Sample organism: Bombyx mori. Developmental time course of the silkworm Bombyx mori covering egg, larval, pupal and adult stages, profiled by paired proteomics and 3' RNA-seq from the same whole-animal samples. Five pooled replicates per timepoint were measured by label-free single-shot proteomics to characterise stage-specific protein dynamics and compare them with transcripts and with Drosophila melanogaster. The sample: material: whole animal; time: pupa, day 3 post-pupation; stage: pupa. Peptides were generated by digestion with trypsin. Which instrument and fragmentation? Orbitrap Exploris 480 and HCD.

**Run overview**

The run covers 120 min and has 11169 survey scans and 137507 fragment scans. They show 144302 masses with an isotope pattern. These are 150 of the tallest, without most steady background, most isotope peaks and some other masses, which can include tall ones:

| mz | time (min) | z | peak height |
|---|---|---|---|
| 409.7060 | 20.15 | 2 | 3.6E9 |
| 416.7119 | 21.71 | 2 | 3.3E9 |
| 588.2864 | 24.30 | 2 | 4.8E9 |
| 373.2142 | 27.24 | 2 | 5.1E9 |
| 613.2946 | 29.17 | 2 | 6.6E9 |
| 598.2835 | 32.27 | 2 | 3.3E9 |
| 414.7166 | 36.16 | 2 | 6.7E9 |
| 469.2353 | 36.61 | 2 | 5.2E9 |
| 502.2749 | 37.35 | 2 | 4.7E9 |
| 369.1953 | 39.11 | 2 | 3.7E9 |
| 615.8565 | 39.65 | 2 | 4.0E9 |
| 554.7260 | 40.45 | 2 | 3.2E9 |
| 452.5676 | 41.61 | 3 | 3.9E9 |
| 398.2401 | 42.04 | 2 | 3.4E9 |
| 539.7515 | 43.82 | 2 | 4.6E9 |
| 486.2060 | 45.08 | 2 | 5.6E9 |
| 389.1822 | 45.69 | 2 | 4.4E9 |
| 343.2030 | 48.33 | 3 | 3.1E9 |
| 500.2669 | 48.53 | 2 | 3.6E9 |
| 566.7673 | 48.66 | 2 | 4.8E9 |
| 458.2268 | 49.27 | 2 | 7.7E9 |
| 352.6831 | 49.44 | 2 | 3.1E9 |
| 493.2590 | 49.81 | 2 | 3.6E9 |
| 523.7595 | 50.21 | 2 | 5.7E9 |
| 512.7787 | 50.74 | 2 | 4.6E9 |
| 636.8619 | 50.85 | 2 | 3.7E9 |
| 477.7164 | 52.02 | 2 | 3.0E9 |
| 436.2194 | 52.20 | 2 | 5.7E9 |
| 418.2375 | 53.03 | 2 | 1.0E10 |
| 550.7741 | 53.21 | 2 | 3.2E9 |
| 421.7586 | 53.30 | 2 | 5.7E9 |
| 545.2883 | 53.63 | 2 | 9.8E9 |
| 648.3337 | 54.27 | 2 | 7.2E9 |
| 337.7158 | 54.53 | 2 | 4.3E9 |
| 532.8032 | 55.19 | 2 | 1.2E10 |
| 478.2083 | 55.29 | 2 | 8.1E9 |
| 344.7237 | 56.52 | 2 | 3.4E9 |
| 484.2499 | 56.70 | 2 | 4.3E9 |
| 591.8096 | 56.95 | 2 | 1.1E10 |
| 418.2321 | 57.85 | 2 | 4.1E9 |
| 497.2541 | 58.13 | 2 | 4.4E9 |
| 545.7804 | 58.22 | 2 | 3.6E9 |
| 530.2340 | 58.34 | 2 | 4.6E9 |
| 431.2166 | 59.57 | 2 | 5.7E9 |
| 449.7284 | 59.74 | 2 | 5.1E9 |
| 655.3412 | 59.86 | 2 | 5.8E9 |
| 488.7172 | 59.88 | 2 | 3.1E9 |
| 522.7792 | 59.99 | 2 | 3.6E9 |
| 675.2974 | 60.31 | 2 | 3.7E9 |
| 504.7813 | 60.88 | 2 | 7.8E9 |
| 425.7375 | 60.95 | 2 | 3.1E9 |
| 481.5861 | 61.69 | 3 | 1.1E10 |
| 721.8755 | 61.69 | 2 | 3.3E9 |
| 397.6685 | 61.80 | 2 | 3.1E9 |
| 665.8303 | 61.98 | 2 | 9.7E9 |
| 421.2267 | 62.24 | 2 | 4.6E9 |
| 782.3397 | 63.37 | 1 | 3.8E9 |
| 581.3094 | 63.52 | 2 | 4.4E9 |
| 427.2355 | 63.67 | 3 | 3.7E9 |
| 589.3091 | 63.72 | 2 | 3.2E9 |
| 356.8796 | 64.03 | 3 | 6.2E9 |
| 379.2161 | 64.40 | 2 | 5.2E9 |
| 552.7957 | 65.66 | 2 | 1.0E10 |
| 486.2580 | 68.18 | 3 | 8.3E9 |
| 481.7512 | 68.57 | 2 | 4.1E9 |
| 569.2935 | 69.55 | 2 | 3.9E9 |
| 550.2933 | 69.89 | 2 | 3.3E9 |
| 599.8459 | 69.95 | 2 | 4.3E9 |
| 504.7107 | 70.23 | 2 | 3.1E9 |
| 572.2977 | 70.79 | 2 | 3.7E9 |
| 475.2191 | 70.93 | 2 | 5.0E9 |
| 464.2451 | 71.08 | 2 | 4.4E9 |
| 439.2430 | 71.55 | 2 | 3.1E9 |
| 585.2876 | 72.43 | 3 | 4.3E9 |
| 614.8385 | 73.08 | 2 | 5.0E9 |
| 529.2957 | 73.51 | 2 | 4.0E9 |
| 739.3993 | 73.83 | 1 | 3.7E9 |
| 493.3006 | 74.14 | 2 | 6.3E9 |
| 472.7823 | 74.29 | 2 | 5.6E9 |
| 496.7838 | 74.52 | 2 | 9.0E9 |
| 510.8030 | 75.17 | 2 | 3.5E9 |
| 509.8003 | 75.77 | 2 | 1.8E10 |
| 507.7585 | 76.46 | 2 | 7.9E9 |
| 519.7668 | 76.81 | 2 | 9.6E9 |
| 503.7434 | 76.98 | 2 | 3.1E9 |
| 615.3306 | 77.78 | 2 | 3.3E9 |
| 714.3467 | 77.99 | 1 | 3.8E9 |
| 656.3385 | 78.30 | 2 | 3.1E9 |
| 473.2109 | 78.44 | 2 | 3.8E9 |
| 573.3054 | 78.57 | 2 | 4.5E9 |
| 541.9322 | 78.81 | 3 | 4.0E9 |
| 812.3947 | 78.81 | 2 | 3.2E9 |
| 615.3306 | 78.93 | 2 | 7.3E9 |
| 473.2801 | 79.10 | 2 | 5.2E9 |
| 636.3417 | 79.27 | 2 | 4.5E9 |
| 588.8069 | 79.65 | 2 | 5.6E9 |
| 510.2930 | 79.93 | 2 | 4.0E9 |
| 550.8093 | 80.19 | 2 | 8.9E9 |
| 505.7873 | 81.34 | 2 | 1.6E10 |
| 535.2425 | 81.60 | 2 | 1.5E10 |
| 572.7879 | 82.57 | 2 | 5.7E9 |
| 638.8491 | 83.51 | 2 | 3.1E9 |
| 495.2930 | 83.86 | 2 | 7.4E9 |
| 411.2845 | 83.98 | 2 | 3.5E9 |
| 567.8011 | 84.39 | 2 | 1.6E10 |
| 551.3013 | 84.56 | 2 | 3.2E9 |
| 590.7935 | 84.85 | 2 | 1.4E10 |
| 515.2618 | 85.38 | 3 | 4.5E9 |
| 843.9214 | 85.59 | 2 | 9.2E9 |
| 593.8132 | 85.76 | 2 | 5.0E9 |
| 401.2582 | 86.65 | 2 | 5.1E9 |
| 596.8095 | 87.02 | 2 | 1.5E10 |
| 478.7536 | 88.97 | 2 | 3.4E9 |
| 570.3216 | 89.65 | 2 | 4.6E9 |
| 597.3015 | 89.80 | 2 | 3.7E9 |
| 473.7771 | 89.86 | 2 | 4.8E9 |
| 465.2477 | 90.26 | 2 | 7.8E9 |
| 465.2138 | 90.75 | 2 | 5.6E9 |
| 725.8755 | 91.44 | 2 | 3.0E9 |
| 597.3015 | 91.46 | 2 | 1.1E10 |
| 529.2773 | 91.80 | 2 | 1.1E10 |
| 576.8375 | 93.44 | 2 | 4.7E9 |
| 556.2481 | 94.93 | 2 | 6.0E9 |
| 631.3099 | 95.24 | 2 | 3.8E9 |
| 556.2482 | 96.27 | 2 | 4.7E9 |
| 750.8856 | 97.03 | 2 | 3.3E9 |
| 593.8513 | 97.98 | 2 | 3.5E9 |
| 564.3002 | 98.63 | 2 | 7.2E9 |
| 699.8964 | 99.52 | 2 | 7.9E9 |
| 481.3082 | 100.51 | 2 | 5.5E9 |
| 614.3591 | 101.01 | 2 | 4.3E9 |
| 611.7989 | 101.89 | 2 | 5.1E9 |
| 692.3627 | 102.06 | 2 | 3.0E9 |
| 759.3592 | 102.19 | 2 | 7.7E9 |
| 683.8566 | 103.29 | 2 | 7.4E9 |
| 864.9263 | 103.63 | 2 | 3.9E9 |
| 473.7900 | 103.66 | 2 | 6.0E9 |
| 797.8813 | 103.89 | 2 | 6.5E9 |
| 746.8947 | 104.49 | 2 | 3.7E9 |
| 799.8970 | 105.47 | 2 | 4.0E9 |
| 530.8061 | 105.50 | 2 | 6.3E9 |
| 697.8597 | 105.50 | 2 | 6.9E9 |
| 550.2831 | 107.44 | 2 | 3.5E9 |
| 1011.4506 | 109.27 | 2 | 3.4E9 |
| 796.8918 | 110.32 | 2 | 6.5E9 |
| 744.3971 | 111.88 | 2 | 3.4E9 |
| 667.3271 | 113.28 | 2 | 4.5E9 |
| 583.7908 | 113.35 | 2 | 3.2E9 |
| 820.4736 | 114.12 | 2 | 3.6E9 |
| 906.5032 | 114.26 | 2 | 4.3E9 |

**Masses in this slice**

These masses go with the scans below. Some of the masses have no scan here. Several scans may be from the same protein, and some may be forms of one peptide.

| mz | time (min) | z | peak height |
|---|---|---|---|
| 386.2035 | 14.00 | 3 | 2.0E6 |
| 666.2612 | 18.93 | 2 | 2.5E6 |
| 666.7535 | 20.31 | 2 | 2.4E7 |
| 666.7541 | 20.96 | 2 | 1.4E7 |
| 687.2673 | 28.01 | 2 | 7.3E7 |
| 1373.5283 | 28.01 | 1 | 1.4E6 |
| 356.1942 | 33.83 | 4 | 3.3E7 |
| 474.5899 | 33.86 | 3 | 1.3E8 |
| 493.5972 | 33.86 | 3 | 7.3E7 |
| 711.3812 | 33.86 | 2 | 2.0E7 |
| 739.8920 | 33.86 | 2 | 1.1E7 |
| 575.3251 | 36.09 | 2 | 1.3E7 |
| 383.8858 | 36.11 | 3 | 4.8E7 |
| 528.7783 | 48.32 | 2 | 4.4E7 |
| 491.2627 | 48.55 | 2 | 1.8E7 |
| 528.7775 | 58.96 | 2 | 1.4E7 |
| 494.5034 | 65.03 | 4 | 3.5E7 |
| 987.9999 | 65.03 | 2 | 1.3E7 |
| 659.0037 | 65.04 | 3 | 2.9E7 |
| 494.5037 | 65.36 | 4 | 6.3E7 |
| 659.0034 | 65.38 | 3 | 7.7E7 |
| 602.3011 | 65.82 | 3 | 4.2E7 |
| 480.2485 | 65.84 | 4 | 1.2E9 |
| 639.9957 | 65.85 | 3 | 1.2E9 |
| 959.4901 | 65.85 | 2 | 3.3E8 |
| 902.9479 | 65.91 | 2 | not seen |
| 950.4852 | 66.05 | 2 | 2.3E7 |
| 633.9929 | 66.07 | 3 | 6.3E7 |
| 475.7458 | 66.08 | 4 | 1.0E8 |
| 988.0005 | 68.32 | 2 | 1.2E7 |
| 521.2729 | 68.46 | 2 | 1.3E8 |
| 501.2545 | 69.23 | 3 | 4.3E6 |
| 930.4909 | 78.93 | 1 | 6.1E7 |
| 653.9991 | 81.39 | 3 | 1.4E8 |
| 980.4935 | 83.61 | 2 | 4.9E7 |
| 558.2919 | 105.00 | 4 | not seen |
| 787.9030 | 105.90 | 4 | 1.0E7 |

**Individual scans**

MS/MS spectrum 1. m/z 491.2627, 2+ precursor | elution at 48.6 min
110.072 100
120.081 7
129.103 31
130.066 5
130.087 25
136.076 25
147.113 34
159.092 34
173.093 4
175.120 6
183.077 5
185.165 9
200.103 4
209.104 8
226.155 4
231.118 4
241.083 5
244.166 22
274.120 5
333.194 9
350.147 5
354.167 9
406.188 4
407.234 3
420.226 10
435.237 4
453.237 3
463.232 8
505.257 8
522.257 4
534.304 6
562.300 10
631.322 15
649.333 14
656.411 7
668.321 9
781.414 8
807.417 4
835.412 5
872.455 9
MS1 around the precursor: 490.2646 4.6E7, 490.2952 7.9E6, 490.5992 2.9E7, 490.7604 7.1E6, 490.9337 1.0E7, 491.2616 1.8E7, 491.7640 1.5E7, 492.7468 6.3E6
Interpretation: HT[Dehydrated]ELVSWK (55%); alternatively HTE[Dehydrated]LVSWK (30%)
The site of the modification is ambiguous.
Explained peaks (top candidate):
* 110.072 = immonium H
* 129.103 = y1-H2O
* 130.087 = y1-NH3
* 147.113 = y1
* 159.092 = immonium W
* 274.120 = int SW
* 333.194 = y2
* 350.147 = b3
* 420.226 = y3
* 435.237 = a4
* 463.232 = b4
* 534.304 = a5
* 562.300 = b5
* 631.322 = b6-H2O
* 649.333 = b6
* 807.417 = a7
* 835.412 = b7

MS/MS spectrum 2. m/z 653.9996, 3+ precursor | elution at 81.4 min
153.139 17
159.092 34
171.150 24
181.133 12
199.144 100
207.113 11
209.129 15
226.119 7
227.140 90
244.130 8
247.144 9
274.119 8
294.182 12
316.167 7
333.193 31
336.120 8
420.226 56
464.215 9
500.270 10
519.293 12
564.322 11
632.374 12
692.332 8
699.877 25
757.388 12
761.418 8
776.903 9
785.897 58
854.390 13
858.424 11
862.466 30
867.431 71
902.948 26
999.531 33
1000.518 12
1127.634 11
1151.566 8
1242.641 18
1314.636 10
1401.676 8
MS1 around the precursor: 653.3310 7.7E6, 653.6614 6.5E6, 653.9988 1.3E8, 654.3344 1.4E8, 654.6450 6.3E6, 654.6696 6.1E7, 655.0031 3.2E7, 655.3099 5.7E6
Interpretation: [Acetyl]-IAYGDGVDKHTELVSWK (80%)
Explained peaks:
* 159.092 = immonium W
* 199.144 = a2
* 209.129 = b2-H2O
* 227.140 = b2
* 244.130 = int DK
* 274.119 = int SW
* 316.167 = y2-NH3
* 333.193 = y2
* 336.120 = int YGD
* 420.226 = y3
* 500.270 = y8(2+)
* 519.293 = y4
* 564.322 = y9(2+)
* 632.374 = y5
* 699.877 = y12(2+)
* 757.388 = y13(2+)
* 761.418 = y6
* 776.903 = y14-H2O(2+)
* 785.897 = y14(2+)
* 858.424 = y15-H2O(2+)
* 862.466 = y7
* 867.431 = y15(2+)
* 902.948 = y16(2+)
* 999.531 = y8
* 1127.634 = y9
* 1242.641 = y10

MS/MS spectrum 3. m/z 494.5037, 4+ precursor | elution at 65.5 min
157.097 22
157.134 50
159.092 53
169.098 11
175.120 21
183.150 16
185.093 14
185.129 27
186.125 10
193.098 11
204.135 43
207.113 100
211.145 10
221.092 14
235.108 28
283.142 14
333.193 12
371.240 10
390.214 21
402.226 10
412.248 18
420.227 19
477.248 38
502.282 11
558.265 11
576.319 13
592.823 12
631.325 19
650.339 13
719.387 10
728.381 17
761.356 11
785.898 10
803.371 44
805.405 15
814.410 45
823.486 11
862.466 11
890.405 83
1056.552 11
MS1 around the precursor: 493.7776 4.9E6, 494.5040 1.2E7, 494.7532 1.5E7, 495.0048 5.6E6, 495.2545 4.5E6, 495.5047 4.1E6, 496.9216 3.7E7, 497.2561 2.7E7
Interpretation: unknown

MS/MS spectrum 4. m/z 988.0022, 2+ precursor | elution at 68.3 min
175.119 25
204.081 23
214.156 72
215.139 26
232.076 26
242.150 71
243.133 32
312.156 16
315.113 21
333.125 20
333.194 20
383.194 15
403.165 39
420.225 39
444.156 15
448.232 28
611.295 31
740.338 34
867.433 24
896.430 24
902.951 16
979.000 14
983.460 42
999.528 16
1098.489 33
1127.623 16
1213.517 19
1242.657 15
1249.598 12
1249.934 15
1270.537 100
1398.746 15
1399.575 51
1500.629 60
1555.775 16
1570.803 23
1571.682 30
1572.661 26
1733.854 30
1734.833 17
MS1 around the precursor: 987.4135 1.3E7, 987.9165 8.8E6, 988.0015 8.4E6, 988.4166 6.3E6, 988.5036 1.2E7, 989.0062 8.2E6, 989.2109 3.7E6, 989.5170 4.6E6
Interpretation: [Carbamidomethyl]-IAYGDGVDKHTELVSWK (80%)
Explained peaks:
* 214.156 = a2
* 242.150 = b2
* 333.194 = y2
* 420.225 = y3
* 867.433 = y15(2+)
* 902.951 = y16(2+)
* 979.000 = parent-H2O(2+)
* 999.528 = y8
* 1127.623 = y9
* 1242.657 = y10
* 1398.746 = y12
* 1555.775 = b14
* 1570.803 = y14
* 1733.854 = y15

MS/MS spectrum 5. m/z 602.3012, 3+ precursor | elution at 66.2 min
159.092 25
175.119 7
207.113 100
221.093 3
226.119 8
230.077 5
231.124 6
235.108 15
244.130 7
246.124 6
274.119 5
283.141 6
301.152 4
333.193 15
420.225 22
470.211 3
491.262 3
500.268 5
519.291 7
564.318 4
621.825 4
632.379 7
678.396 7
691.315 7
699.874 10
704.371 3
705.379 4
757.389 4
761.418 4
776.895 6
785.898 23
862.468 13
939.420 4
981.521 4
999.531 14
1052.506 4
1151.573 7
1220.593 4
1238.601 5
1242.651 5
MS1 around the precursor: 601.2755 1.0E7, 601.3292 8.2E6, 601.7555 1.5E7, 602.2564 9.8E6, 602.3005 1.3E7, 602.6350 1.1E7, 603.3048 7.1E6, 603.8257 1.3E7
Interpretation: AYGDGVDKHTELVSWK (99%)
Explained peaks:
* 159.092 = immonium W
* 207.113 = a2
* 221.093 = int YG
* 230.077 = int GDG
* 235.108 = b2
* 244.130 = int DK
* 274.119 = b3-H2O
* 333.193 = y2
* 420.225 = y3
* 491.262 = y8-H2O(2+)
* 500.268 = y8(2+)
* 519.291 = y4
* 564.318 = y9(2+)
* 621.825 = y10(2+)
* 632.379 = y5
* 699.874 = y12(2+)
* 757.389 = y13(2+)
* 761.418 = y6
* 776.895 = y14-H2O(2+)
* 785.898 = y14(2+)
* 862.468 = y7
* 981.521 = y8-H2O
* 999.531 = y8
* 1242.651 = y10

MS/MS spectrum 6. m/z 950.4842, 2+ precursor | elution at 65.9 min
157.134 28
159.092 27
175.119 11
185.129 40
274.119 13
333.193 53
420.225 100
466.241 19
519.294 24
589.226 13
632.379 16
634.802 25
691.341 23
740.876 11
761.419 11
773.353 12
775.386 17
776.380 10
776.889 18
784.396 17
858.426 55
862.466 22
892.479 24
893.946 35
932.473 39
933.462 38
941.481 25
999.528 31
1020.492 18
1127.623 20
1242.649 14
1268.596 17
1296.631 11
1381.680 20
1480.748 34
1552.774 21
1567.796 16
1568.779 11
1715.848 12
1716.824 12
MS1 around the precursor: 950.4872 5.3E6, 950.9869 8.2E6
Compared with scan 5, the neutral mass is about 95.07 Da heavier. Shared peaks include scan 5's y2, y3, y4, y5, y6, y7, y8 and y10.
Interpretation: IAYGD[Dehydrated]GVDKHTELVSWK (85%)
Explained peaks:
* 157.134 = a2
* 159.092 = immonium W
* 185.129 = b2
* 274.119 = int SW
* 333.193 = y2
* 420.225 = y3
* 519.294 = y4
* 632.379 = y5
* 634.802 = b12(2+)
* 691.341 = b13(2+)
* 740.876 = b14(2+)
* 761.419 = y6
* 773.353 = b8
* 775.386 = b15-H2O(2+)
* 776.889 = y14(2+)
* 784.396 = b15(2+)
* 858.426 = y15(2+)
* 862.466 = y7
* 893.946 = y16(2+)
* 941.481 = parent-H2O(2+)
* 999.528 = y8
* 1020.492 = b10-H2O
* 1127.623 = y9
* 1242.649 = y10
* 1268.596 = b12
* 1381.680 = b13
* 1480.748 = b14
* 1552.774 = y14
* 1567.796 = b15
* 1715.848 = y15

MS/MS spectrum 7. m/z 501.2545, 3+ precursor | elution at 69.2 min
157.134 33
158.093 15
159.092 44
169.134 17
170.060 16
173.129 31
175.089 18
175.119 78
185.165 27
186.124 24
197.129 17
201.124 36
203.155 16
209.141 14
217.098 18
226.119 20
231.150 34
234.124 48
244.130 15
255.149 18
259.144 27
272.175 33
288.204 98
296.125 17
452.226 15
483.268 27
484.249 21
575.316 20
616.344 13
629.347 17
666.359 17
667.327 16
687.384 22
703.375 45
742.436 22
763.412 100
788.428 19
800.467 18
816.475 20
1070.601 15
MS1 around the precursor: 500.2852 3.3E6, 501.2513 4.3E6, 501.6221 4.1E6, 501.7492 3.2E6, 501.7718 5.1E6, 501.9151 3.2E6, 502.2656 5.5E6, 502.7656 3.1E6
Interpretation: NFFSDKPTLYNR (90%)
Explained peaks:
* 158.093 = y1-NH3
* 175.119 = y1
* 234.124 = a2
* 452.226 = y3
* 666.359 = y5
* 763.412 = y6

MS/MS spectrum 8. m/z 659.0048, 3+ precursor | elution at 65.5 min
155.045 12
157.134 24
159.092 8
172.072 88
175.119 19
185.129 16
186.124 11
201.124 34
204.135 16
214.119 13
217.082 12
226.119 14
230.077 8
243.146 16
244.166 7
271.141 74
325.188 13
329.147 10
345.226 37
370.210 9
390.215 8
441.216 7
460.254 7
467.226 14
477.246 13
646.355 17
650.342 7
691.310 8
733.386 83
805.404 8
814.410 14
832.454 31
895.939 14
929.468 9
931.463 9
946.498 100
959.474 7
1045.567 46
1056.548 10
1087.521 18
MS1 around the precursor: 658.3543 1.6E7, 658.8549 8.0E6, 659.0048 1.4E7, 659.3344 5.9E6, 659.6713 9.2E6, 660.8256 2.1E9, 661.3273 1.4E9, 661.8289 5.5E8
Interpretation: no confident match

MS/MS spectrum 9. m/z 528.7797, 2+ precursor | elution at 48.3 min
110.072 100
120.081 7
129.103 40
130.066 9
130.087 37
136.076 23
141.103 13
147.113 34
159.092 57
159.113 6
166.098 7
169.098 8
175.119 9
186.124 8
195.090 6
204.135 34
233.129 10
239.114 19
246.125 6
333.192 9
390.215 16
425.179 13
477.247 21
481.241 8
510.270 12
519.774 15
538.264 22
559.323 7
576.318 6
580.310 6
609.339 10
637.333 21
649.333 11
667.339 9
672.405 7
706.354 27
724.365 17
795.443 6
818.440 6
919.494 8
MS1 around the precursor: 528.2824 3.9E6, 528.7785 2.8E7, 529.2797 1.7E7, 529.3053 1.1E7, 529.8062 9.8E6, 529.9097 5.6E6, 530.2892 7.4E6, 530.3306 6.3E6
Against scan 6, the neutral mass is about 843.41 Da lighter. Recurring here: that scan's y2. Shifted by that mass: scan 6's b12 to 425.179 (b3 here), b13 to 538.264 (b4 here), b14 to 637.333 (b5 here).
Interpretation: HTE[Carbamidomethyl]LVSWK (55%)
Explained peaks:
* 110.072 = immonium H
* 129.103 = y1-H2O
* 130.087 = y1-NH3
* 147.113 = y1
* 159.092 = immonium W
* 239.114 = b2
* 333.192 = y2
* 425.179 = b3
* 510.270 = a4
* 519.774 = parent-H2O(2+)
* 538.264 = b4
* 609.339 = a5
* 637.333 = b5
* 706.354 = b6-H2O
* 724.365 = b6
* 818.440 = y6
* 919.494 = y7

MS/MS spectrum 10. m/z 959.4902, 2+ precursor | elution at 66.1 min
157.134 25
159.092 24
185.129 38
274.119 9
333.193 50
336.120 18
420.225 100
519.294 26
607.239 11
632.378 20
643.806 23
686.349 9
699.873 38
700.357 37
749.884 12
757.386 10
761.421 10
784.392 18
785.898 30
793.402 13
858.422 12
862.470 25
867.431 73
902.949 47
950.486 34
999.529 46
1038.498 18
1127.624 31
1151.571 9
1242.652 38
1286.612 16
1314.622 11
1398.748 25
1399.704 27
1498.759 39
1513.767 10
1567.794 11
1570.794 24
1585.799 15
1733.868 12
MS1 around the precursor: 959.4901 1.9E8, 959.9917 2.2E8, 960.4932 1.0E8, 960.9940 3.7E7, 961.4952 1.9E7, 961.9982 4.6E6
Compared with scan 6, the neutral mass is about 18.01 Da heavier. The peaks in common include scan 6's y3, y4, y5, y6, y7, y8, y9 and y10. Moved by the same mass, divided by the ion's charge: that scan's b12 to 1286.612, b12(2+) to 643.806, b14 to 1498.759, b14(2+) to 749.884, b15 to 1585.799.
Interpretation: IAYGDGVDKHTELVSWK (99%)
Explained peaks:
* 157.134 = a2
* 159.092 = immonium W
* 185.129 = b2
* 274.119 = int SW
* 333.193 = y2
* 336.120 = int YGD
* 420.225 = y3
* 519.294 = y4
* 632.378 = y5
* 643.806 = b12(2+)
* 699.873 = y12(2+)
* 749.884 = b14(2+)
* 757.386 = y13(2+)
* 761.421 = y6
* 784.392 = b15-H2O(2+)
* 785.898 = y14(2+)
* 793.402 = b15(2+)
* 858.422 = y15-H2O(2+)
* 862.470 = y7
* 867.431 = y15(2+)
* 902.949 = y16(2+)
* 950.486 = parent-H2O(2+)
* 999.529 = y8
* 1038.498 = b10-H2O
* 1127.624 = y9
* 1242.652 = y10
* 1286.612 = b12
* 1398.748 = y12
* 1498.759 = b14
* 1513.767 = y13
* 1567.794 = b15-H2O
* 1570.794 = y14
* 1585.799 = b15
* 1733.868 = y15

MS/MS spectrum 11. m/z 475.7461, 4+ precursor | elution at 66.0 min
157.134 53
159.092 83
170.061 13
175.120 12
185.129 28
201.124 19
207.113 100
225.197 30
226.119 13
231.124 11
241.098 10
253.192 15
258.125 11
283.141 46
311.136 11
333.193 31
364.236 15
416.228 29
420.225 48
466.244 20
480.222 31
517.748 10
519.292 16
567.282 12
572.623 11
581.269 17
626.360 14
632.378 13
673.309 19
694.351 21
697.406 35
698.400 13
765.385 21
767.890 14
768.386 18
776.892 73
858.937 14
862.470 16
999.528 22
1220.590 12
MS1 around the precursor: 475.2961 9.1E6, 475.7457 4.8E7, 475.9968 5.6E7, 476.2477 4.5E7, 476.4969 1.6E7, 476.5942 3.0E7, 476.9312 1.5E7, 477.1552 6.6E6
Interpretation: IAYGD[Dehydrated]GVDKHTELVSWK (45%); alternatively IAYGDGVD[Dehydrated]KHTELVSWK (45%)
The site of the modification is ambiguous.
Explained peaks (top candidate):
* 157.134 = a2
* 159.092 = immonium W
* 185.129 = b2
* 311.136 = int GD[Dehydrated]GV
* 333.193 = y2
* 420.225 = y3
* 519.292 = y4
* 572.623 = y15(3+)
* 632.378 = y5
* 767.890 = y14-H2O(2+)
* 768.386 = y14-NH3(2+)
* 776.892 = y14(2+)
* 862.470 = y7
* 999.528 = y8

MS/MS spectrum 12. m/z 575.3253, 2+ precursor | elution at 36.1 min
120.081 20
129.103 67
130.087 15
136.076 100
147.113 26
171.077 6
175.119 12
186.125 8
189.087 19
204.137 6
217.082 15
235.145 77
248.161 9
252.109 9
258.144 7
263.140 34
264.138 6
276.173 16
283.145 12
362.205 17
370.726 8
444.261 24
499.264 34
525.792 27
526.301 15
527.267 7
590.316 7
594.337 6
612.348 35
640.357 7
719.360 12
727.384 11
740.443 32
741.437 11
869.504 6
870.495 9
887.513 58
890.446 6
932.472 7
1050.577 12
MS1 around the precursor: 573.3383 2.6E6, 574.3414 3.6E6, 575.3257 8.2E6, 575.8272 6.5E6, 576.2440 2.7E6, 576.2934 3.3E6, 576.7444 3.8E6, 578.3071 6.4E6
Interpretation: VYFKIHNTK (99%)
Explained peaks:
* 120.081 = immonium F
* 129.103 = y1-H2O
* 130.087 = y1-NH3
* 136.076 = immonium Y
* 147.113 = y1
* 235.145 = a2
* 248.161 = y2
* 252.109 = int HN
* 263.140 = b2
* 276.173 = int FK
* 362.205 = y3
* 370.726 = y6(2+)
* 444.261 = y7(2+)
* 499.264 = y4
* 525.792 = y8(2+)
* 594.337 = y5-H2O
* 612.348 = y5
* 740.443 = y6
* 869.504 = y7-H2O
* 887.513 = y7
* 1050.577 = y8

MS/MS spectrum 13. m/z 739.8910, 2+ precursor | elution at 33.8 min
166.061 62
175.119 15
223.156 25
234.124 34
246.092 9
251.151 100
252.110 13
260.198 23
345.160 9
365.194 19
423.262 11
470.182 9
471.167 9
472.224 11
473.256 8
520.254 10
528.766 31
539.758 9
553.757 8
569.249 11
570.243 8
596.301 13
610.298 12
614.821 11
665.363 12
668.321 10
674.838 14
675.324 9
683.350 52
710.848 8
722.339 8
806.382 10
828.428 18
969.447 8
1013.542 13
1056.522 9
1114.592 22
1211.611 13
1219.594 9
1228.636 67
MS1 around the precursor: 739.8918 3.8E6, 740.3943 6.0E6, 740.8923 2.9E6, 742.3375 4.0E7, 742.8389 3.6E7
Interpretation: IHNTK[Carbamidomethyl]YNQYLK (90%)
Explained peaks:
* 223.156 = a2
* 251.151 = b2
* 252.110 = int HN
* 260.198 = y2
* 365.194 = b3
* 423.262 = y3
* 520.254 = b8-NH3(2+)
* 528.766 = b8(2+)
* 610.298 = b9(2+)
* 614.821 = y9(2+)
* 665.363 = y5
* 674.838 = y10-NH3(2+)
* 683.350 = y10(2+)
* 828.428 = y6
* 1013.542 = y7
* 1056.522 = b8
* 1114.592 = y8
* 1211.611 = y9-NH3
* 1219.594 = b9
* 1228.636 = y9

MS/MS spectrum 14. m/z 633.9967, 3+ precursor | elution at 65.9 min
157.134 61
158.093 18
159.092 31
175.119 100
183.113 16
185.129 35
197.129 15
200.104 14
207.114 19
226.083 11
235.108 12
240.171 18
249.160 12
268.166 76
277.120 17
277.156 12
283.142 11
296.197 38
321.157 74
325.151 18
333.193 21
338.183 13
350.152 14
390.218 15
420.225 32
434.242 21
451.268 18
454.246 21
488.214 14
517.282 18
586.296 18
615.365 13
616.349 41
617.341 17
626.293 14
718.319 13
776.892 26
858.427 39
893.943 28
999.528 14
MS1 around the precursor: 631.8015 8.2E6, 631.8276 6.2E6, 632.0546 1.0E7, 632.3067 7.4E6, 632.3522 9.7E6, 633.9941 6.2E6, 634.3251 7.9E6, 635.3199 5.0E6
Interpretation: IAYGD[Dehydrated]GVDKHTELVSWK (20%); alternatively IAYGDGVD[Dehydrated]KHTELVSWK (20%)
The site of the modification is ambiguous.
Explained peaks (top candidate):
* 157.134 = a2
* 159.092 = immonium W
* 185.129 = b2
* 333.193 = y2
* 420.225 = y3
* 626.293 = b12-NH3(2+)
* 776.892 = y14(2+)
* 858.427 = y15(2+)
* 893.943 = y16(2+)
* 999.528 = y8

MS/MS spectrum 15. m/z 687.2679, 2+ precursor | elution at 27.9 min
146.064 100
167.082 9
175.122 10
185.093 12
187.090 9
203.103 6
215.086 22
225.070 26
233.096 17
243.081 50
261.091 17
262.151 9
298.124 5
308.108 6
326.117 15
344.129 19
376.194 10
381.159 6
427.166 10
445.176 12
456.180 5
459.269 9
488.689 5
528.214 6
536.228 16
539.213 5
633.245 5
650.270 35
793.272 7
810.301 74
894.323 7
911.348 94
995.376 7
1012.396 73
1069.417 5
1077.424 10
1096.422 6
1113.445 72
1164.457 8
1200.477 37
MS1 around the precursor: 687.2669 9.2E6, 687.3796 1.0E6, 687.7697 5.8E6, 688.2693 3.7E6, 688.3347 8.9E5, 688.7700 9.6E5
Interpretation: [Delta:H(2)C(2)]-M[Oxidation]STTTC[Carbamidomethyl]NC[Carbamidomethyl]NSR (90%)
Explained peaks:
* 146.064 = a1
* 175.122 = y1
* 185.093 = int TT-H2O
* 203.103 = int TT
* 233.096 = a2
* 243.081 = b2-H2O
* 261.091 = b2
* 262.151 = y2
* 344.129 = b3-H2O
* 376.194 = y3
* 445.176 = b4-H2O
* 456.180 = y7(2+)
* 536.228 = y4
* 633.245 = y5-NH3
* 650.270 = y5
* 793.272 = y6-NH3
* 810.301 = y6
* 894.323 = y7-NH3
* 911.348 = y7
* 995.376 = y8-NH3
* 1012.396 = y8
* 1096.422 = y9-NH3
* 1113.445 = y9
* 1200.477 = y10

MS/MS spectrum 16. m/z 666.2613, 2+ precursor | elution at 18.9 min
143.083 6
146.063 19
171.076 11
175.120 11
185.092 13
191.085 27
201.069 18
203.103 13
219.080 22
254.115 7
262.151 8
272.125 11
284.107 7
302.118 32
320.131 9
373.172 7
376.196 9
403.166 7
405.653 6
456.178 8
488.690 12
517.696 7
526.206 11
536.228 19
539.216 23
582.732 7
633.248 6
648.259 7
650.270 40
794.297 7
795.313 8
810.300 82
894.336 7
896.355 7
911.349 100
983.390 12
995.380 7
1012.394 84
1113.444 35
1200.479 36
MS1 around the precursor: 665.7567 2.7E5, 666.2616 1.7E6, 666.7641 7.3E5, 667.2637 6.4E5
Relative to scan 15, the neutral mass is about 42.01 Da lighter. The peaks in common include scan 15's y4, y5, y6, y7, y7(2+), y8, y9 and y10. Shifted by that mass: that scan's b2 to 219.080.
Interpretation: MSTTTC[Carbamidomethyl]NC[Carbamidomethyl]NSR (99%)
Explained peaks:
* 175.120 = y1
* 185.092 = int TT-H2O
* 191.085 = a2
* 201.069 = b2-H2O
* 203.103 = int TT
* 219.080 = b2
* 262.151 = y2
* 302.118 = b3-H2O
* 320.131 = b3
* 376.196 = y3
* 403.166 = b4-H2O
* 405.653 = y6(2+)
* 456.178 = y7(2+)
* 536.228 = y4
* 633.248 = y5-NH3
* 650.270 = y5
* 810.300 = y6
* 911.349 = y7
* 995.380 = y8-NH3
* 1012.394 = y8
* 1113.444 = y9
* 1200.479 = y10

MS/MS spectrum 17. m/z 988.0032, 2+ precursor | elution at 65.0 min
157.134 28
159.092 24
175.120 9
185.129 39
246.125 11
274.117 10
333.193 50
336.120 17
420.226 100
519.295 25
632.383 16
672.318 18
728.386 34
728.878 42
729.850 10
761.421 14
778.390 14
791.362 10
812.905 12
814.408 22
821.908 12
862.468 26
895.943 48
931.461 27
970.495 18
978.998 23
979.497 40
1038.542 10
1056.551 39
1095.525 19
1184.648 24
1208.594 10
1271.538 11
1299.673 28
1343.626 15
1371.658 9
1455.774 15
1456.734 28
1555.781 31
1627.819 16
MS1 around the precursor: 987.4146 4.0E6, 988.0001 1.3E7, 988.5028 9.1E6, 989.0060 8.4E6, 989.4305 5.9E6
Against scan 10, the neutral mass is about 57.03 Da heavier. Recurring here: that scan's b2, y2, y3, y4, y5, y6 and y7. Shifted by that mass, divided by the ion's charge: scan 10's b12 to 1343.626, b12(2+) to 672.318, b14 to 1555.781, b14(2+) to 778.390, b15(2+) to 821.908.
Interpretation: IAYGDGVDKH[Carbamidomethyl]TELVSWK (90%)
Explained peaks:
* 157.134 = a2
* 159.092 = immonium W
* 185.129 = b2
* 246.125 = int SW-CO
* 274.117 = int SW
* 333.193 = y2
* 336.120 = int YGD
* 420.226 = y3
* 519.295 = y4
* 632.383 = y5
* 672.318 = b12(2+)
* 728.386 = y12(2+)
* 761.421 = y6
* 778.390 = b14(2+)
* 791.362 = b8
* 812.905 = b15-H2O(2+)
* 814.408 = y14(2+)
* 821.908 = b15(2+)
* 862.468 = y7
* 895.943 = y15(2+)
* 931.461 = y16(2+)
* 978.998 = parent-H2O(2+)
* 979.497 = parent-NH3(2+)
* 1038.542 = y8-H2O
* 1056.551 = y8
* 1095.525 = b10-H2O
* 1184.648 = y9
* 1299.673 = y10
* 1343.626 = b12
* 1455.774 = y12
* 1555.781 = b14
* 1627.819 = y14

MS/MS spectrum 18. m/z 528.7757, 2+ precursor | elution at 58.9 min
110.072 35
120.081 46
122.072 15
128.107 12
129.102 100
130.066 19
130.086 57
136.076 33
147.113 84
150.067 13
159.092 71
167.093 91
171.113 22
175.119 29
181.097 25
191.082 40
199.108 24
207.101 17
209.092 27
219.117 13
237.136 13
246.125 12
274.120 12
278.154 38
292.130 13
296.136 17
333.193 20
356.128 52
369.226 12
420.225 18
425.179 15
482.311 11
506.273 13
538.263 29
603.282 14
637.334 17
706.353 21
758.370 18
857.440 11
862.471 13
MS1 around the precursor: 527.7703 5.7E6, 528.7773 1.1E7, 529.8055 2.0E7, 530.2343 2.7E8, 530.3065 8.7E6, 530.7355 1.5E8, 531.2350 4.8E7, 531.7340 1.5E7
Compared with scan 5, the neutral mass is about 748.34 Da lighter. Recurring here: that scan's y2, y3 and y7.
Interpretation: H[Carbamidomethyl]TELVSWK (75%); alternatively [Carbamidomethyl]-HTELVSWK (15%)
The site of the modification is ambiguous.
Explained peaks (top candidate):
* 110.072 = immonium H
* 129.102 = y1-H2O
* 130.086 = y1-NH3
* 147.113 = y1
* 159.092 = immonium W
* 167.093 = a1
* 246.125 = int SW-CO
* 274.120 = int SW
* 296.136 = b2
* 333.193 = y2
* 420.225 = y3
* 425.179 = b3
* 538.263 = b4
* 637.334 = b5
* 706.353 = b6-H2O
* 862.471 = y7

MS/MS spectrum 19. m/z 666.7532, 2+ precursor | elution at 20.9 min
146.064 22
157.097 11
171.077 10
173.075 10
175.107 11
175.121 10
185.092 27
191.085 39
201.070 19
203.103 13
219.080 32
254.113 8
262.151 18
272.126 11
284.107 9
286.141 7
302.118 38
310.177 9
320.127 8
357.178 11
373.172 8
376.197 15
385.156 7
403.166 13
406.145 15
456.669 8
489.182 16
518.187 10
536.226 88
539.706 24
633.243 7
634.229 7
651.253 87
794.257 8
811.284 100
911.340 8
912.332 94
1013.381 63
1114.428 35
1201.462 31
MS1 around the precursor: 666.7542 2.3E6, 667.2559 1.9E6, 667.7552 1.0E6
Relative to scan 16, this peptide measures about 0.98 Da heavier. Shared peaks include scan 16's b2, b3, y1, y2, y3 and y4. Shifted by that mass, divided by the ion's charge: that scan's y5 to 651.253, y6 to 811.284, y6(2+) to 406.145, y7 to 912.332, y7(2+) to 456.669.
Interpretation: MSTTTC[Carbamidomethyl]N[Deamidated]C[Carbamidomethyl]NSR (95%)
Explained peaks:
* 175.107 = int TT-CO
* 175.121 = y1
* 185.092 = int TT-H2O
* 191.085 = a2
* 201.070 = b2-H2O
* 203.103 = int TT
* 219.080 = b2
* 262.151 = y2
* 302.118 = b3-H2O
* 320.127 = b3
* 376.197 = y3
* 403.166 = b4-H2O
* 406.145 = y6(2+)
* 456.669 = y7(2+)
* 536.226 = y4
* 633.243 = y5-H2O
* 634.229 = y5-NH3
* 651.253 = y5
* 794.257 = y6-NH3
* 811.284 = y6
* 912.332 = y7
* 1013.381 = y8
* 1114.428 = y9
* 1201.462 = y10

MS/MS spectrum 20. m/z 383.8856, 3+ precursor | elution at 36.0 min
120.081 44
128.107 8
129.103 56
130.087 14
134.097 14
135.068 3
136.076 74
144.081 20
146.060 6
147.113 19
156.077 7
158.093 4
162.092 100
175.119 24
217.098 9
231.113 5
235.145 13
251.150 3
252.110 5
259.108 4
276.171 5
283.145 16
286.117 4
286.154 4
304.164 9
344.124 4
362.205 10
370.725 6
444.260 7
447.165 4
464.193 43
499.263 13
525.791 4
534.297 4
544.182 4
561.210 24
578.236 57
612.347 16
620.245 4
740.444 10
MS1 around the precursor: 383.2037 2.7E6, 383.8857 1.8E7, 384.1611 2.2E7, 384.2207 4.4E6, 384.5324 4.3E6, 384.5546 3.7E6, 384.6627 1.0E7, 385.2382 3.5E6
The same neutral mass as scan 12, at another charge and at about the same time. Shared peaks include scan 12's y1, y3, y4, y5, y6, y6(2+), y7(2+) and y8(2+).
Interpretation: VYFKIHNTK (99%)
Explained peaks:
* 120.081 = immonium F
* 129.103 = y1-H2O
* 130.087 = y1-NH3
* 136.076 = immonium Y
* 147.113 = y1
* 235.145 = a2
* 362.205 = y3
* 370.725 = y6(2+)
* 444.260 = y7(2+)
* 499.263 = y4
* 525.791 = y8(2+)
* 612.347 = y5
* 740.444 = y6

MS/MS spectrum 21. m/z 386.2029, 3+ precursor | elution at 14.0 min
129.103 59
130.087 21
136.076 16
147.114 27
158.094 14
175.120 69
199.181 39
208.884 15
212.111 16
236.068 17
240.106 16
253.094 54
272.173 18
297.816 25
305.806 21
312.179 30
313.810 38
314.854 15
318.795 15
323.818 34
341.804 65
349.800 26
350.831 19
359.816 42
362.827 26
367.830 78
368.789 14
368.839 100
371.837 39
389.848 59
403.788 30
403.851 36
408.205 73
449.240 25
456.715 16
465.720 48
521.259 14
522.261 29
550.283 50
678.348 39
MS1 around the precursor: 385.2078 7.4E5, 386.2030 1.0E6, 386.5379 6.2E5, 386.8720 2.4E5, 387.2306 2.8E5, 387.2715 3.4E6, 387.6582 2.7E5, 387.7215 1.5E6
Interpretation: IIDHQTHHR (99%)
Explained peaks:
* 158.094 = y1-NH3
* 175.120 = y1
* 199.181 = a2
* 312.179 = y2
* 408.205 = y6(2+)
* 449.240 = y3
* 456.715 = y7-H2O(2+)
* 465.720 = y7(2+)
* 522.261 = y8(2+)
* 550.283 = y4
* 678.348 = y5

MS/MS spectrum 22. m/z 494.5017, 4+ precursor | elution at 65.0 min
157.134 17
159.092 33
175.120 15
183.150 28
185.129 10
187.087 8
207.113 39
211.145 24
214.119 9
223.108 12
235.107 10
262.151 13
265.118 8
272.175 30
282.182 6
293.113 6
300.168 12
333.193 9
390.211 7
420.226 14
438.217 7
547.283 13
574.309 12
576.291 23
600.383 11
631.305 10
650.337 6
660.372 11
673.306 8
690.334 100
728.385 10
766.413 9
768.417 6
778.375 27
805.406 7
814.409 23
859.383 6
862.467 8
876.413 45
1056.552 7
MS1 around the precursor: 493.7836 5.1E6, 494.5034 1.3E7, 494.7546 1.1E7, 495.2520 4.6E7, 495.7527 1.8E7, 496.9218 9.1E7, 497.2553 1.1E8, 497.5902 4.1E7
Same neutral mass as scan 17, at another charge and at about the same time. Recurring here: scan 17's b2, y2, y3, y7, y8, y12(2+) and y14(2+).
Interpretation: IAYGDGVDKH[Carbamidomethyl]TELVSWK (75%); alternatively IAYGDGVDK[Carbamidomethyl]HTELVSWK (10%)
The site of the modification is ambiguous.
Explained peaks (top candidate):
* 157.134 = a2
* 159.092 = immonium W
* 185.129 = b2
* 333.193 = y2
* 420.226 = y3
* 650.337 = y10(2+)
* 728.385 = y12(2+)
* 805.406 = y14-H2O(2+)
* 814.409 = y14(2+)
* 862.467 = y7
* 1056.552 = y8

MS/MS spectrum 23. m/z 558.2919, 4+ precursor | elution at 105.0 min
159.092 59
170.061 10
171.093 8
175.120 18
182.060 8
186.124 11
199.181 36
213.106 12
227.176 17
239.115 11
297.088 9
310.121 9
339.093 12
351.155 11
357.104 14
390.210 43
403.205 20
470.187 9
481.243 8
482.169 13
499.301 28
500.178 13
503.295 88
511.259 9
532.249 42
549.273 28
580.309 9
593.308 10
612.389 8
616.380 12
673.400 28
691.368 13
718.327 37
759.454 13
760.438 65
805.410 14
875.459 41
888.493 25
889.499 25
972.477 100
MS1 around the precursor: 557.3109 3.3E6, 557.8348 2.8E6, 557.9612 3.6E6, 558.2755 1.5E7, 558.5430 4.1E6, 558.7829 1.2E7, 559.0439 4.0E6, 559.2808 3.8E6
Interpretation: HTELVSWK[Carbamidomethyl]FITLWENNR (70%)
Explained peaks:
* 159.092 = immonium W
* 175.120 = y1
* 239.115 = b2
* 351.155 = y5-NH3(2+)
* 403.205 = y3
* 481.243 = b4
* 511.259 = b8-NH3(2+)
* 532.249 = y4
* 580.309 = b5
* 593.308 = b9(2+)
* 691.368 = b11-H2O(2+)
* 718.327 = y5
* 875.459 = y13(2+)

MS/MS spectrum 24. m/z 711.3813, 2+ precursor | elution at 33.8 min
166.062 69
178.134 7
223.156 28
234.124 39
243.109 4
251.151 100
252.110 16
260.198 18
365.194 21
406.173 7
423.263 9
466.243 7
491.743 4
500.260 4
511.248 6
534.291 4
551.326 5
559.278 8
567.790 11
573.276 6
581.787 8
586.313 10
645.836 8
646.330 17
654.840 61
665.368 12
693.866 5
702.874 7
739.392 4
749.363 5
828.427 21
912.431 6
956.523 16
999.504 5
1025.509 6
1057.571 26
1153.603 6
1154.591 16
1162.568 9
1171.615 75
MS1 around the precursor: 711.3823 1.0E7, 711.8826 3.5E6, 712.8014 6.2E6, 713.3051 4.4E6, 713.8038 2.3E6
Compared with scan 13, the neutral mass is about 57.02 Da lighter. Recurring here: scan 13's b2, b3, y2, y3, y5 and y6. Moved by the same mass, divided by the ion's charge: that scan's b8 to 999.504, b8(2+) to 500.260, b9 to 1162.568, b9(2+) to 581.787, y7 to 956.523.
Interpretation: IHNTKYNQYLK (99%)
Explained peaks:
* 223.156 = a2
* 243.109 = int NQ
* 251.151 = b2
* 252.110 = int HN
* 260.198 = y2
* 365.194 = b3
* 406.173 = int YNQ
* 423.263 = y3
* 466.243 = b4
* 491.743 = b8-NH3(2+)
* 500.260 = b8(2+)
* 534.291 = y4-NH3
* 551.326 = y4
* 573.276 = b9-NH3(2+)
* 581.787 = b9(2+)
* 586.313 = y9(2+)
* 645.836 = y10-H2O(2+)
* 646.330 = y10-NH3(2+)
* 654.840 = y10(2+)
* 665.368 = y5
* 702.874 = parent-NH3(2+)
* 739.392 = b6-H2O
* 828.427 = y6
* 956.523 = y7
* 999.504 = b8
* 1057.571 = y8
* 1153.603 = y9-H2O
* 1154.591 = y9-NH3
* 1162.568 = b9
* 1171.615 = y9

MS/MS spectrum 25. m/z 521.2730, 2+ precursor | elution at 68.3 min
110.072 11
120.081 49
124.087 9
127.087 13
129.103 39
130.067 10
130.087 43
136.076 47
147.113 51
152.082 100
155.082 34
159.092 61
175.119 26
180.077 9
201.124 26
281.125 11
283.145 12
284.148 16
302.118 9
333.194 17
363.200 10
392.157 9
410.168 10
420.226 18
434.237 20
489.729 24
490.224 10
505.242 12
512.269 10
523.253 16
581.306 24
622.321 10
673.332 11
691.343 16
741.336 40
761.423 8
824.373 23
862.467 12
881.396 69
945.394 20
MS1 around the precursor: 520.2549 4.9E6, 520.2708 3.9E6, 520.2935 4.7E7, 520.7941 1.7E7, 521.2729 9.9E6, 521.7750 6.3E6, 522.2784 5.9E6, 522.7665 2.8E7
Against scan 5, the neutral mass is about 763.35 Da lighter. Recurring here: scan 5's y2, y3, y6 and y7.
Interpretation: [Acetyl]-HTELVSWK (85%)
Explained peaks:
* 110.072 = immonium H
* 129.103 = y1-H2O
* 130.087 = y1-NH3
* 147.113 = y1
* 152.082 = a1
* 159.092 = immonium W
* 180.077 = b1
* 281.125 = b2
* 333.194 = y2
* 392.157 = b3-H2O
* 410.168 = b3
* 420.226 = y3
* 505.242 = b4-H2O
* 512.269 = parent-H2O(2+)
* 523.253 = b4
* 622.321 = b5
* 691.343 = b6-H2O
* 761.423 = y6
* 862.467 = y7

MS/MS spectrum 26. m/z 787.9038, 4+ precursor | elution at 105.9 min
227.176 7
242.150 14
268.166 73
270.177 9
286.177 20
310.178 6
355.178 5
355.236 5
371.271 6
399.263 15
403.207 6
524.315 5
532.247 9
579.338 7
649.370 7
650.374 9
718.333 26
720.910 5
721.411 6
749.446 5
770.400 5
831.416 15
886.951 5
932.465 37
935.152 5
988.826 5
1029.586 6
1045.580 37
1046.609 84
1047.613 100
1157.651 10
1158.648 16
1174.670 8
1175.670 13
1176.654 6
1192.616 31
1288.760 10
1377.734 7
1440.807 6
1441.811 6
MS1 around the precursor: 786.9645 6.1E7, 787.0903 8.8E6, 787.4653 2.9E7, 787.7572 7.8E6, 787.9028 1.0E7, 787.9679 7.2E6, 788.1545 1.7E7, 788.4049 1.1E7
Interpretation: IAYGDGVDKHTELVSWK[Carbamidomethyl]FITLWENNR (15%); alternatively [Carbamidomethyl]-IAYGDGVDKHTELVSWKFITLWENNR (15%)
The site of the modification is ambiguous.
Explained peaks (top candidate):
* 403.207 = y3
* 532.247 = y4
* 718.333 = y5
* 831.416 = y6
* 932.465 = y7
* 988.826 = y24(3+)
* 1192.616 = y9
* 1377.734 = y10

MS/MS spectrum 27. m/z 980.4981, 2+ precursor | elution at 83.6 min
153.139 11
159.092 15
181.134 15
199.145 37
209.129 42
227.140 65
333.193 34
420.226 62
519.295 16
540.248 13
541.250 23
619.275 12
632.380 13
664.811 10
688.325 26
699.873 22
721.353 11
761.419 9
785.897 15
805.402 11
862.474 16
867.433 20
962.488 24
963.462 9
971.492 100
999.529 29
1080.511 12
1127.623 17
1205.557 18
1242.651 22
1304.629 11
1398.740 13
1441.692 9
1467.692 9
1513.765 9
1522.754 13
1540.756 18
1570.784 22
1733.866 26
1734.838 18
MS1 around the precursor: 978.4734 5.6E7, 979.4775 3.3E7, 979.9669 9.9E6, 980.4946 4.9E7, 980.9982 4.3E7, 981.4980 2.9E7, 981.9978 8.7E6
Relative to scan 17, this peptide measures about 15.01 Da lighter. The peaks in common include scan 17's y2, y3, y4, y5, y6 and y7. Shifted by that mass, divided by the ion's charge: scan 17's b12(2+) to 664.811, b14 to 1540.756.
Interpretation: [Acetyl]-IAYGDGVDKHTELVSWK (65%)
Explained peaks:
* 159.092 = immonium W
* 199.145 = a2
* 209.129 = b2-H2O
* 227.140 = b2
* 333.193 = y2
* 420.226 = y3
* 519.295 = y4
* 541.250 = b10-NH3(2+)
* 619.275 = b6
* 632.380 = y5
* 664.811 = b12(2+)
* 699.873 = y12(2+)
* 721.353 = b13(2+)
* 761.419 = y6
* 785.897 = y14(2+)
* 805.402 = b15-H2O(2+)
* 862.474 = y7
* 867.433 = y15(2+)
* 971.492 = parent-H2O(2+)
* 999.529 = y8
* 1080.511 = b10-H2O
* 1127.623 = y9
* 1242.651 = y10
* 1398.740 = y12
* 1441.692 = b13
* 1513.765 = y13
* 1522.754 = b14-H2O
* 1540.756 = b14
* 1570.784 = y14
* 1733.866 = y15

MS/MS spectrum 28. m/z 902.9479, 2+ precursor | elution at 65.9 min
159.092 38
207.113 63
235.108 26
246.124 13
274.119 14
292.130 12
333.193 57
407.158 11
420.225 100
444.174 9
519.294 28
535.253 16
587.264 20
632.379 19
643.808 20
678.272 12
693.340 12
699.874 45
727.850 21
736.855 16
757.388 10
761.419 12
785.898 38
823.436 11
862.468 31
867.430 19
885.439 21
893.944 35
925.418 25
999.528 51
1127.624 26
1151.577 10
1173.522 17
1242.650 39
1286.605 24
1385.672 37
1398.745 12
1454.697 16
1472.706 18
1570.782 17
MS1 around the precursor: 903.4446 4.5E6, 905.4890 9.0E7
Same neutral mass as scan 5, at another charge and at about the same time. Shared peaks include that scan's y5, y6, y7, y8, y10, y12(2+), y13(2+) and y14(2+).
Interpretation: AYGDGVDKHTELVSWK (99%)
Explained peaks:
* 159.092 = immonium W
* 207.113 = a2
* 235.108 = b2
* 274.119 = b3-H2O
* 292.130 = b3
* 333.193 = y2
* 407.158 = b4
* 420.225 = y3
* 519.294 = y4
* 587.264 = b11(2+)
* 632.379 = y5
* 643.808 = b12(2+)
* 678.272 = b7
* 693.340 = b13(2+)
* 699.874 = y12(2+)
* 727.850 = b14-H2O(2+)
* 736.855 = b14(2+)
* 757.388 = y13(2+)
* 761.419 = y6
* 785.898 = y14(2+)
* 862.468 = y7
* 867.430 = y15(2+)
* 893.944 = parent-H2O(2+)
* 925.418 = b9-H2O
* 999.528 = y8
* 1127.624 = y9
* 1173.522 = b11
* 1242.650 = y10
* 1286.605 = b12
* 1385.672 = b13
* 1398.745 = y12
* 1454.697 = b14-H2O
* 1472.706 = b14
* 1570.782 = y14

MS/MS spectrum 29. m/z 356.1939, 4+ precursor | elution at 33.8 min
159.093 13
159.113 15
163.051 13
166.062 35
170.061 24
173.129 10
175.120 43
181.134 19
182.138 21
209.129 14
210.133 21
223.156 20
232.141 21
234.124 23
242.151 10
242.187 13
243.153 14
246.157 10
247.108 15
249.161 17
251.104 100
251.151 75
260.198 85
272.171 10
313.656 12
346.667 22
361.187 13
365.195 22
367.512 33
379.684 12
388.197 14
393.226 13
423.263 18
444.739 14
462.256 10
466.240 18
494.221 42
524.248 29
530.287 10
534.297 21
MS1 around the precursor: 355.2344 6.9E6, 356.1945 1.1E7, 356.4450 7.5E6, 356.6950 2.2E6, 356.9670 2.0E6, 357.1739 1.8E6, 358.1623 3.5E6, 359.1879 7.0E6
The same neutral mass as scan 24, in a different charge state and at about the same time. Recurring here: that scan's b2, b3, b4, y2 and y3.
Interpretation: IHNTKYNQYLK (99%)
Explained peaks:
* 223.156 = a2
* 242.187 = y2-H2O
* 251.151 = b2
* 260.198 = y2
* 365.195 = b3
* 388.197 = b9(3+)
* 423.263 = y3
* 466.240 = b4
* 534.297 = y4-NH3

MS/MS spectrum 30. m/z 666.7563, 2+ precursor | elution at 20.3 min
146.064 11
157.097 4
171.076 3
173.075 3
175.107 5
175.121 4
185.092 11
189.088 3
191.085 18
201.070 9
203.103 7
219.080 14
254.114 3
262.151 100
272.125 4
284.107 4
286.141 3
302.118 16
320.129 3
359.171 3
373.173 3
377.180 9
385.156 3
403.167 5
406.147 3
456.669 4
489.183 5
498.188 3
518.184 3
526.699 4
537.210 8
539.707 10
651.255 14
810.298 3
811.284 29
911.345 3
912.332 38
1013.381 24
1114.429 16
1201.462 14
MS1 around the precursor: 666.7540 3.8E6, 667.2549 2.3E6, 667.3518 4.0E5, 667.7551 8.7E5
The same precursor as scan 19. A modification may sit on another residue here, which would move the fragments between the two sites. Recurring here: scan 19's y5, y6, y6(2+), y7, y7(2+), y8, y9 and y10.
Interpretation: MSTTTC[Carbamidomethyl]NC[Carbamidomethyl]N[Deamidated]SR (99%)
Explained peaks:
* 171.076 = int ST-H2O
* 175.107 = int TT-CO
* 175.121 = y1
* 185.092 = int TT-H2O
* 189.088 = int ST
* 191.085 = a2
* 201.070 = b2-H2O
* 203.103 = int TT
* 219.080 = b2
* 262.151 = y2
* 302.118 = b3-H2O
* 320.129 = b3
* 359.171 = y3-H2O
* 377.180 = y3
* 403.167 = b4-H2O
* 406.147 = y6(2+)
* 456.669 = y7(2+)
* 498.188 = y8-H2O(2+)
* 537.210 = y4
* 651.255 = y5
* 811.284 = y6
* 912.332 = y7
* 1013.381 = y8
* 1114.429 = y9
* 1201.462 = y10

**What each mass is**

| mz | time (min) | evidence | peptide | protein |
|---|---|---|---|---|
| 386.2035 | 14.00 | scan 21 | IIDHQTHHR | GOLD domain-containing protein (A0A8R2AQS9) |
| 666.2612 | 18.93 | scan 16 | MSTTTC[Carbamidomethyl]NC[Carbamidomethyl]NSR | Low molecular mass lipoprotein PBMHPC-23 (P09338) |
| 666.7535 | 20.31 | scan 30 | MSTTTC[Carbamidomethyl]NC[Carbamidomethyl]N[Deamidated]SR | Low molecular mass lipoprotein PBMHPC-23 (P09338) |
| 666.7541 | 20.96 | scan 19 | MSTTTC[Carbamidomethyl]N[Deamidated]C[Carbamidomethyl]NSR | Low molecular mass lipoprotein PBMHPC-23 (P09338) |
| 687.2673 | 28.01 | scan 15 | [Delta:H(2)C(2)]-M[Oxidation]STTTC[Carbamidomethyl]NC[Carbamidomethyl]NSR | Low molecular mass lipoprotein PBMHPC-23 (P09338) |
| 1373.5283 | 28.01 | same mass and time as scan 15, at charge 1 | [Delta:H(2)C(2)]-M[Oxidation]STTTC[Carbamidomethyl]NC[Carbamidomethyl]NSR | Low molecular mass lipoprotein PBMHPC-23 (P09338) |
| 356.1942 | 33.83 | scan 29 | IHNTKYNQYLK | Low molecular mass lipoprotein PBMHPC-23 (P09338) (or a close relative) |
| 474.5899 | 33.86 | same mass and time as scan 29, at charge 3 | IHNTKYNQYLK | Low molecular mass lipoprotein PBMHPC-23 (P09338) (or a close relative) |
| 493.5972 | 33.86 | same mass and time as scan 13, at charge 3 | IHNTK[Carbamidomethyl]YNQYLK | Low molecular mass lipoprotein PBMHPC-23 (P09338) (or a close relative) |
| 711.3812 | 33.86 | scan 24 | IHNTKYNQYLK | Low molecular mass lipoprotein PBMHPC-23 (P09338) (or a close relative) |
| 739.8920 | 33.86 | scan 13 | IHNTK[Carbamidomethyl]YNQYLK | Low molecular mass lipoprotein PBMHPC-23 (P09338) (or a close relative) |
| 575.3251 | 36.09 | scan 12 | VYFKIHNTK | Low molecular mass lipoprotein PBMHPC-23 (P09338) (or a close relative) |
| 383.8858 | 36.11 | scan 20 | VYFKIHNTK | Low molecular mass lipoprotein PBMHPC-23 (P09338) (or a close relative) |
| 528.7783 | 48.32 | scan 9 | HTE[Carbamidomethyl]LVSWK (uncertain) | Low molecular mass lipoprotein PBMHPC-23 (P09338), if the peptide is right |
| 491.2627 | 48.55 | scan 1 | HT[Dehydrated]ELVSWK (site uncertain) | Low molecular mass lipoprotein PBMHPC-23 (P09338) |
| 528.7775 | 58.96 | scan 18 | H[Carbamidomethyl]TELVSWK (site uncertain) | Low molecular mass lipoprotein PBMHPC-23 (P09338) |
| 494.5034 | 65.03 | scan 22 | IAYGDGVDKH[Carbamidomethyl]TELVSWK (site uncertain) | Low molecular mass lipoprotein PBMHPC-23 (P09338) |
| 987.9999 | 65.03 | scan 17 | IAYGDGVDKH[Carbamidomethyl]TELVSWK | Low molecular mass lipoprotein PBMHPC-23 (P09338) |
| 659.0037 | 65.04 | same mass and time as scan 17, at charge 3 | IAYGDGVDKH[Carbamidomethyl]TELVSWK | Low molecular mass lipoprotein PBMHPC-23 (P09338) |
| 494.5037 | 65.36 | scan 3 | not assigned | - |
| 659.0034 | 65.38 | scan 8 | not assigned | - |
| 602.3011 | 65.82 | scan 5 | AYGDGVDKHTELVSWK | Low molecular mass lipoprotein PBMHPC-23 (P09338) |
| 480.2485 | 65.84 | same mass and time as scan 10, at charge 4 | IAYGDGVDKHTELVSWK | Low molecular mass lipoprotein PBMHPC-23 (P09338) |
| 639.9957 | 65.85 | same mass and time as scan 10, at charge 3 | IAYGDGVDKHTELVSWK | Low molecular mass lipoprotein PBMHPC-23 (P09338) |
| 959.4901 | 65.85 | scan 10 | IAYGDGVDKHTELVSWK | Low molecular mass lipoprotein PBMHPC-23 (P09338) |
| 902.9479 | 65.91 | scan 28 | AYGDGVDKHTELVSWK | Low molecular mass lipoprotein PBMHPC-23 (P09338) |
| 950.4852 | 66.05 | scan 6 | IAYGD[Dehydrated]GVDKHTELVSWK | Low molecular mass lipoprotein PBMHPC-23 (P09338) |
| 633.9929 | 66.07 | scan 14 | IAYGD[Dehydrated]GVDKHTELVSWK (only a guess) | Low molecular mass lipoprotein PBMHPC-23 (P09338), if the peptide is right |
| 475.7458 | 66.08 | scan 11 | IAYGD[Dehydrated]GVDKHTELVSWK (site uncertain) | Low molecular mass lipoprotein PBMHPC-23 (P09338) |
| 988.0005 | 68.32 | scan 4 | [Carbamidomethyl]-IAYGDGVDKHTELVSWK (uncertain) | Low molecular mass lipoprotein PBMHPC-23 (P09338), if the peptide is right |
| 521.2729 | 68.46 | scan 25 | [Acetyl]-HTELVSWK | Low molecular mass lipoprotein PBMHPC-23 (P09338) |
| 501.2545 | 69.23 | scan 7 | NFFSDKPTLYNR | GOLD domain-containing protein (A0A8R2AQS9) |
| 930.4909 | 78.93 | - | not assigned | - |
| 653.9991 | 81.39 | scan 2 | [Acetyl]-IAYGDGVDKHTELVSWK (uncertain) | Low molecular mass lipoprotein PBMHPC-23 (P09338), if the peptide is right |
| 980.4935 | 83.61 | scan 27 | [Acetyl]-IAYGDGVDKHTELVSWK (uncertain) | Low molecular mass lipoprotein PBMHPC-23 (P09338), if the peptide is right |
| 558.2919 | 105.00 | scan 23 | HTELVSWK[Carbamidomethyl]FITLWENNR (uncertain) | Low molecular mass lipoprotein PBMHPC-23 (P09338), if the peptide is right |
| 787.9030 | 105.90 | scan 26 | IAYGDGVDKHTELVSWK[Carbamidomethyl]FITLWENNR (only a guess) | Low molecular mass lipoprotein PBMHPC-23 (P09338), if the peptide is right |

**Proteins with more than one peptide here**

- Scans 1, 5, 6, 10, 11, 12, 13, 15, 16, 17, 18, 19, 20, 22, 24, 25, 28, 29 and 30: 6 peptides of Low molecular mass lipoprotein PBMHPC-23 (P09338). These scans cover residues 137-153 and 163-188 of its 264 residues. 2 of the peptides could also come from a close relative. Scans 2, 4, 9, 14, 23, 26 and 27 may belong here too.
- Scans 7 and 21: 2 peptides of GOLD domain-containing protein (A0A8R2AQS9). These scans cover residues 149-157 and 198-209 of its 210 residues.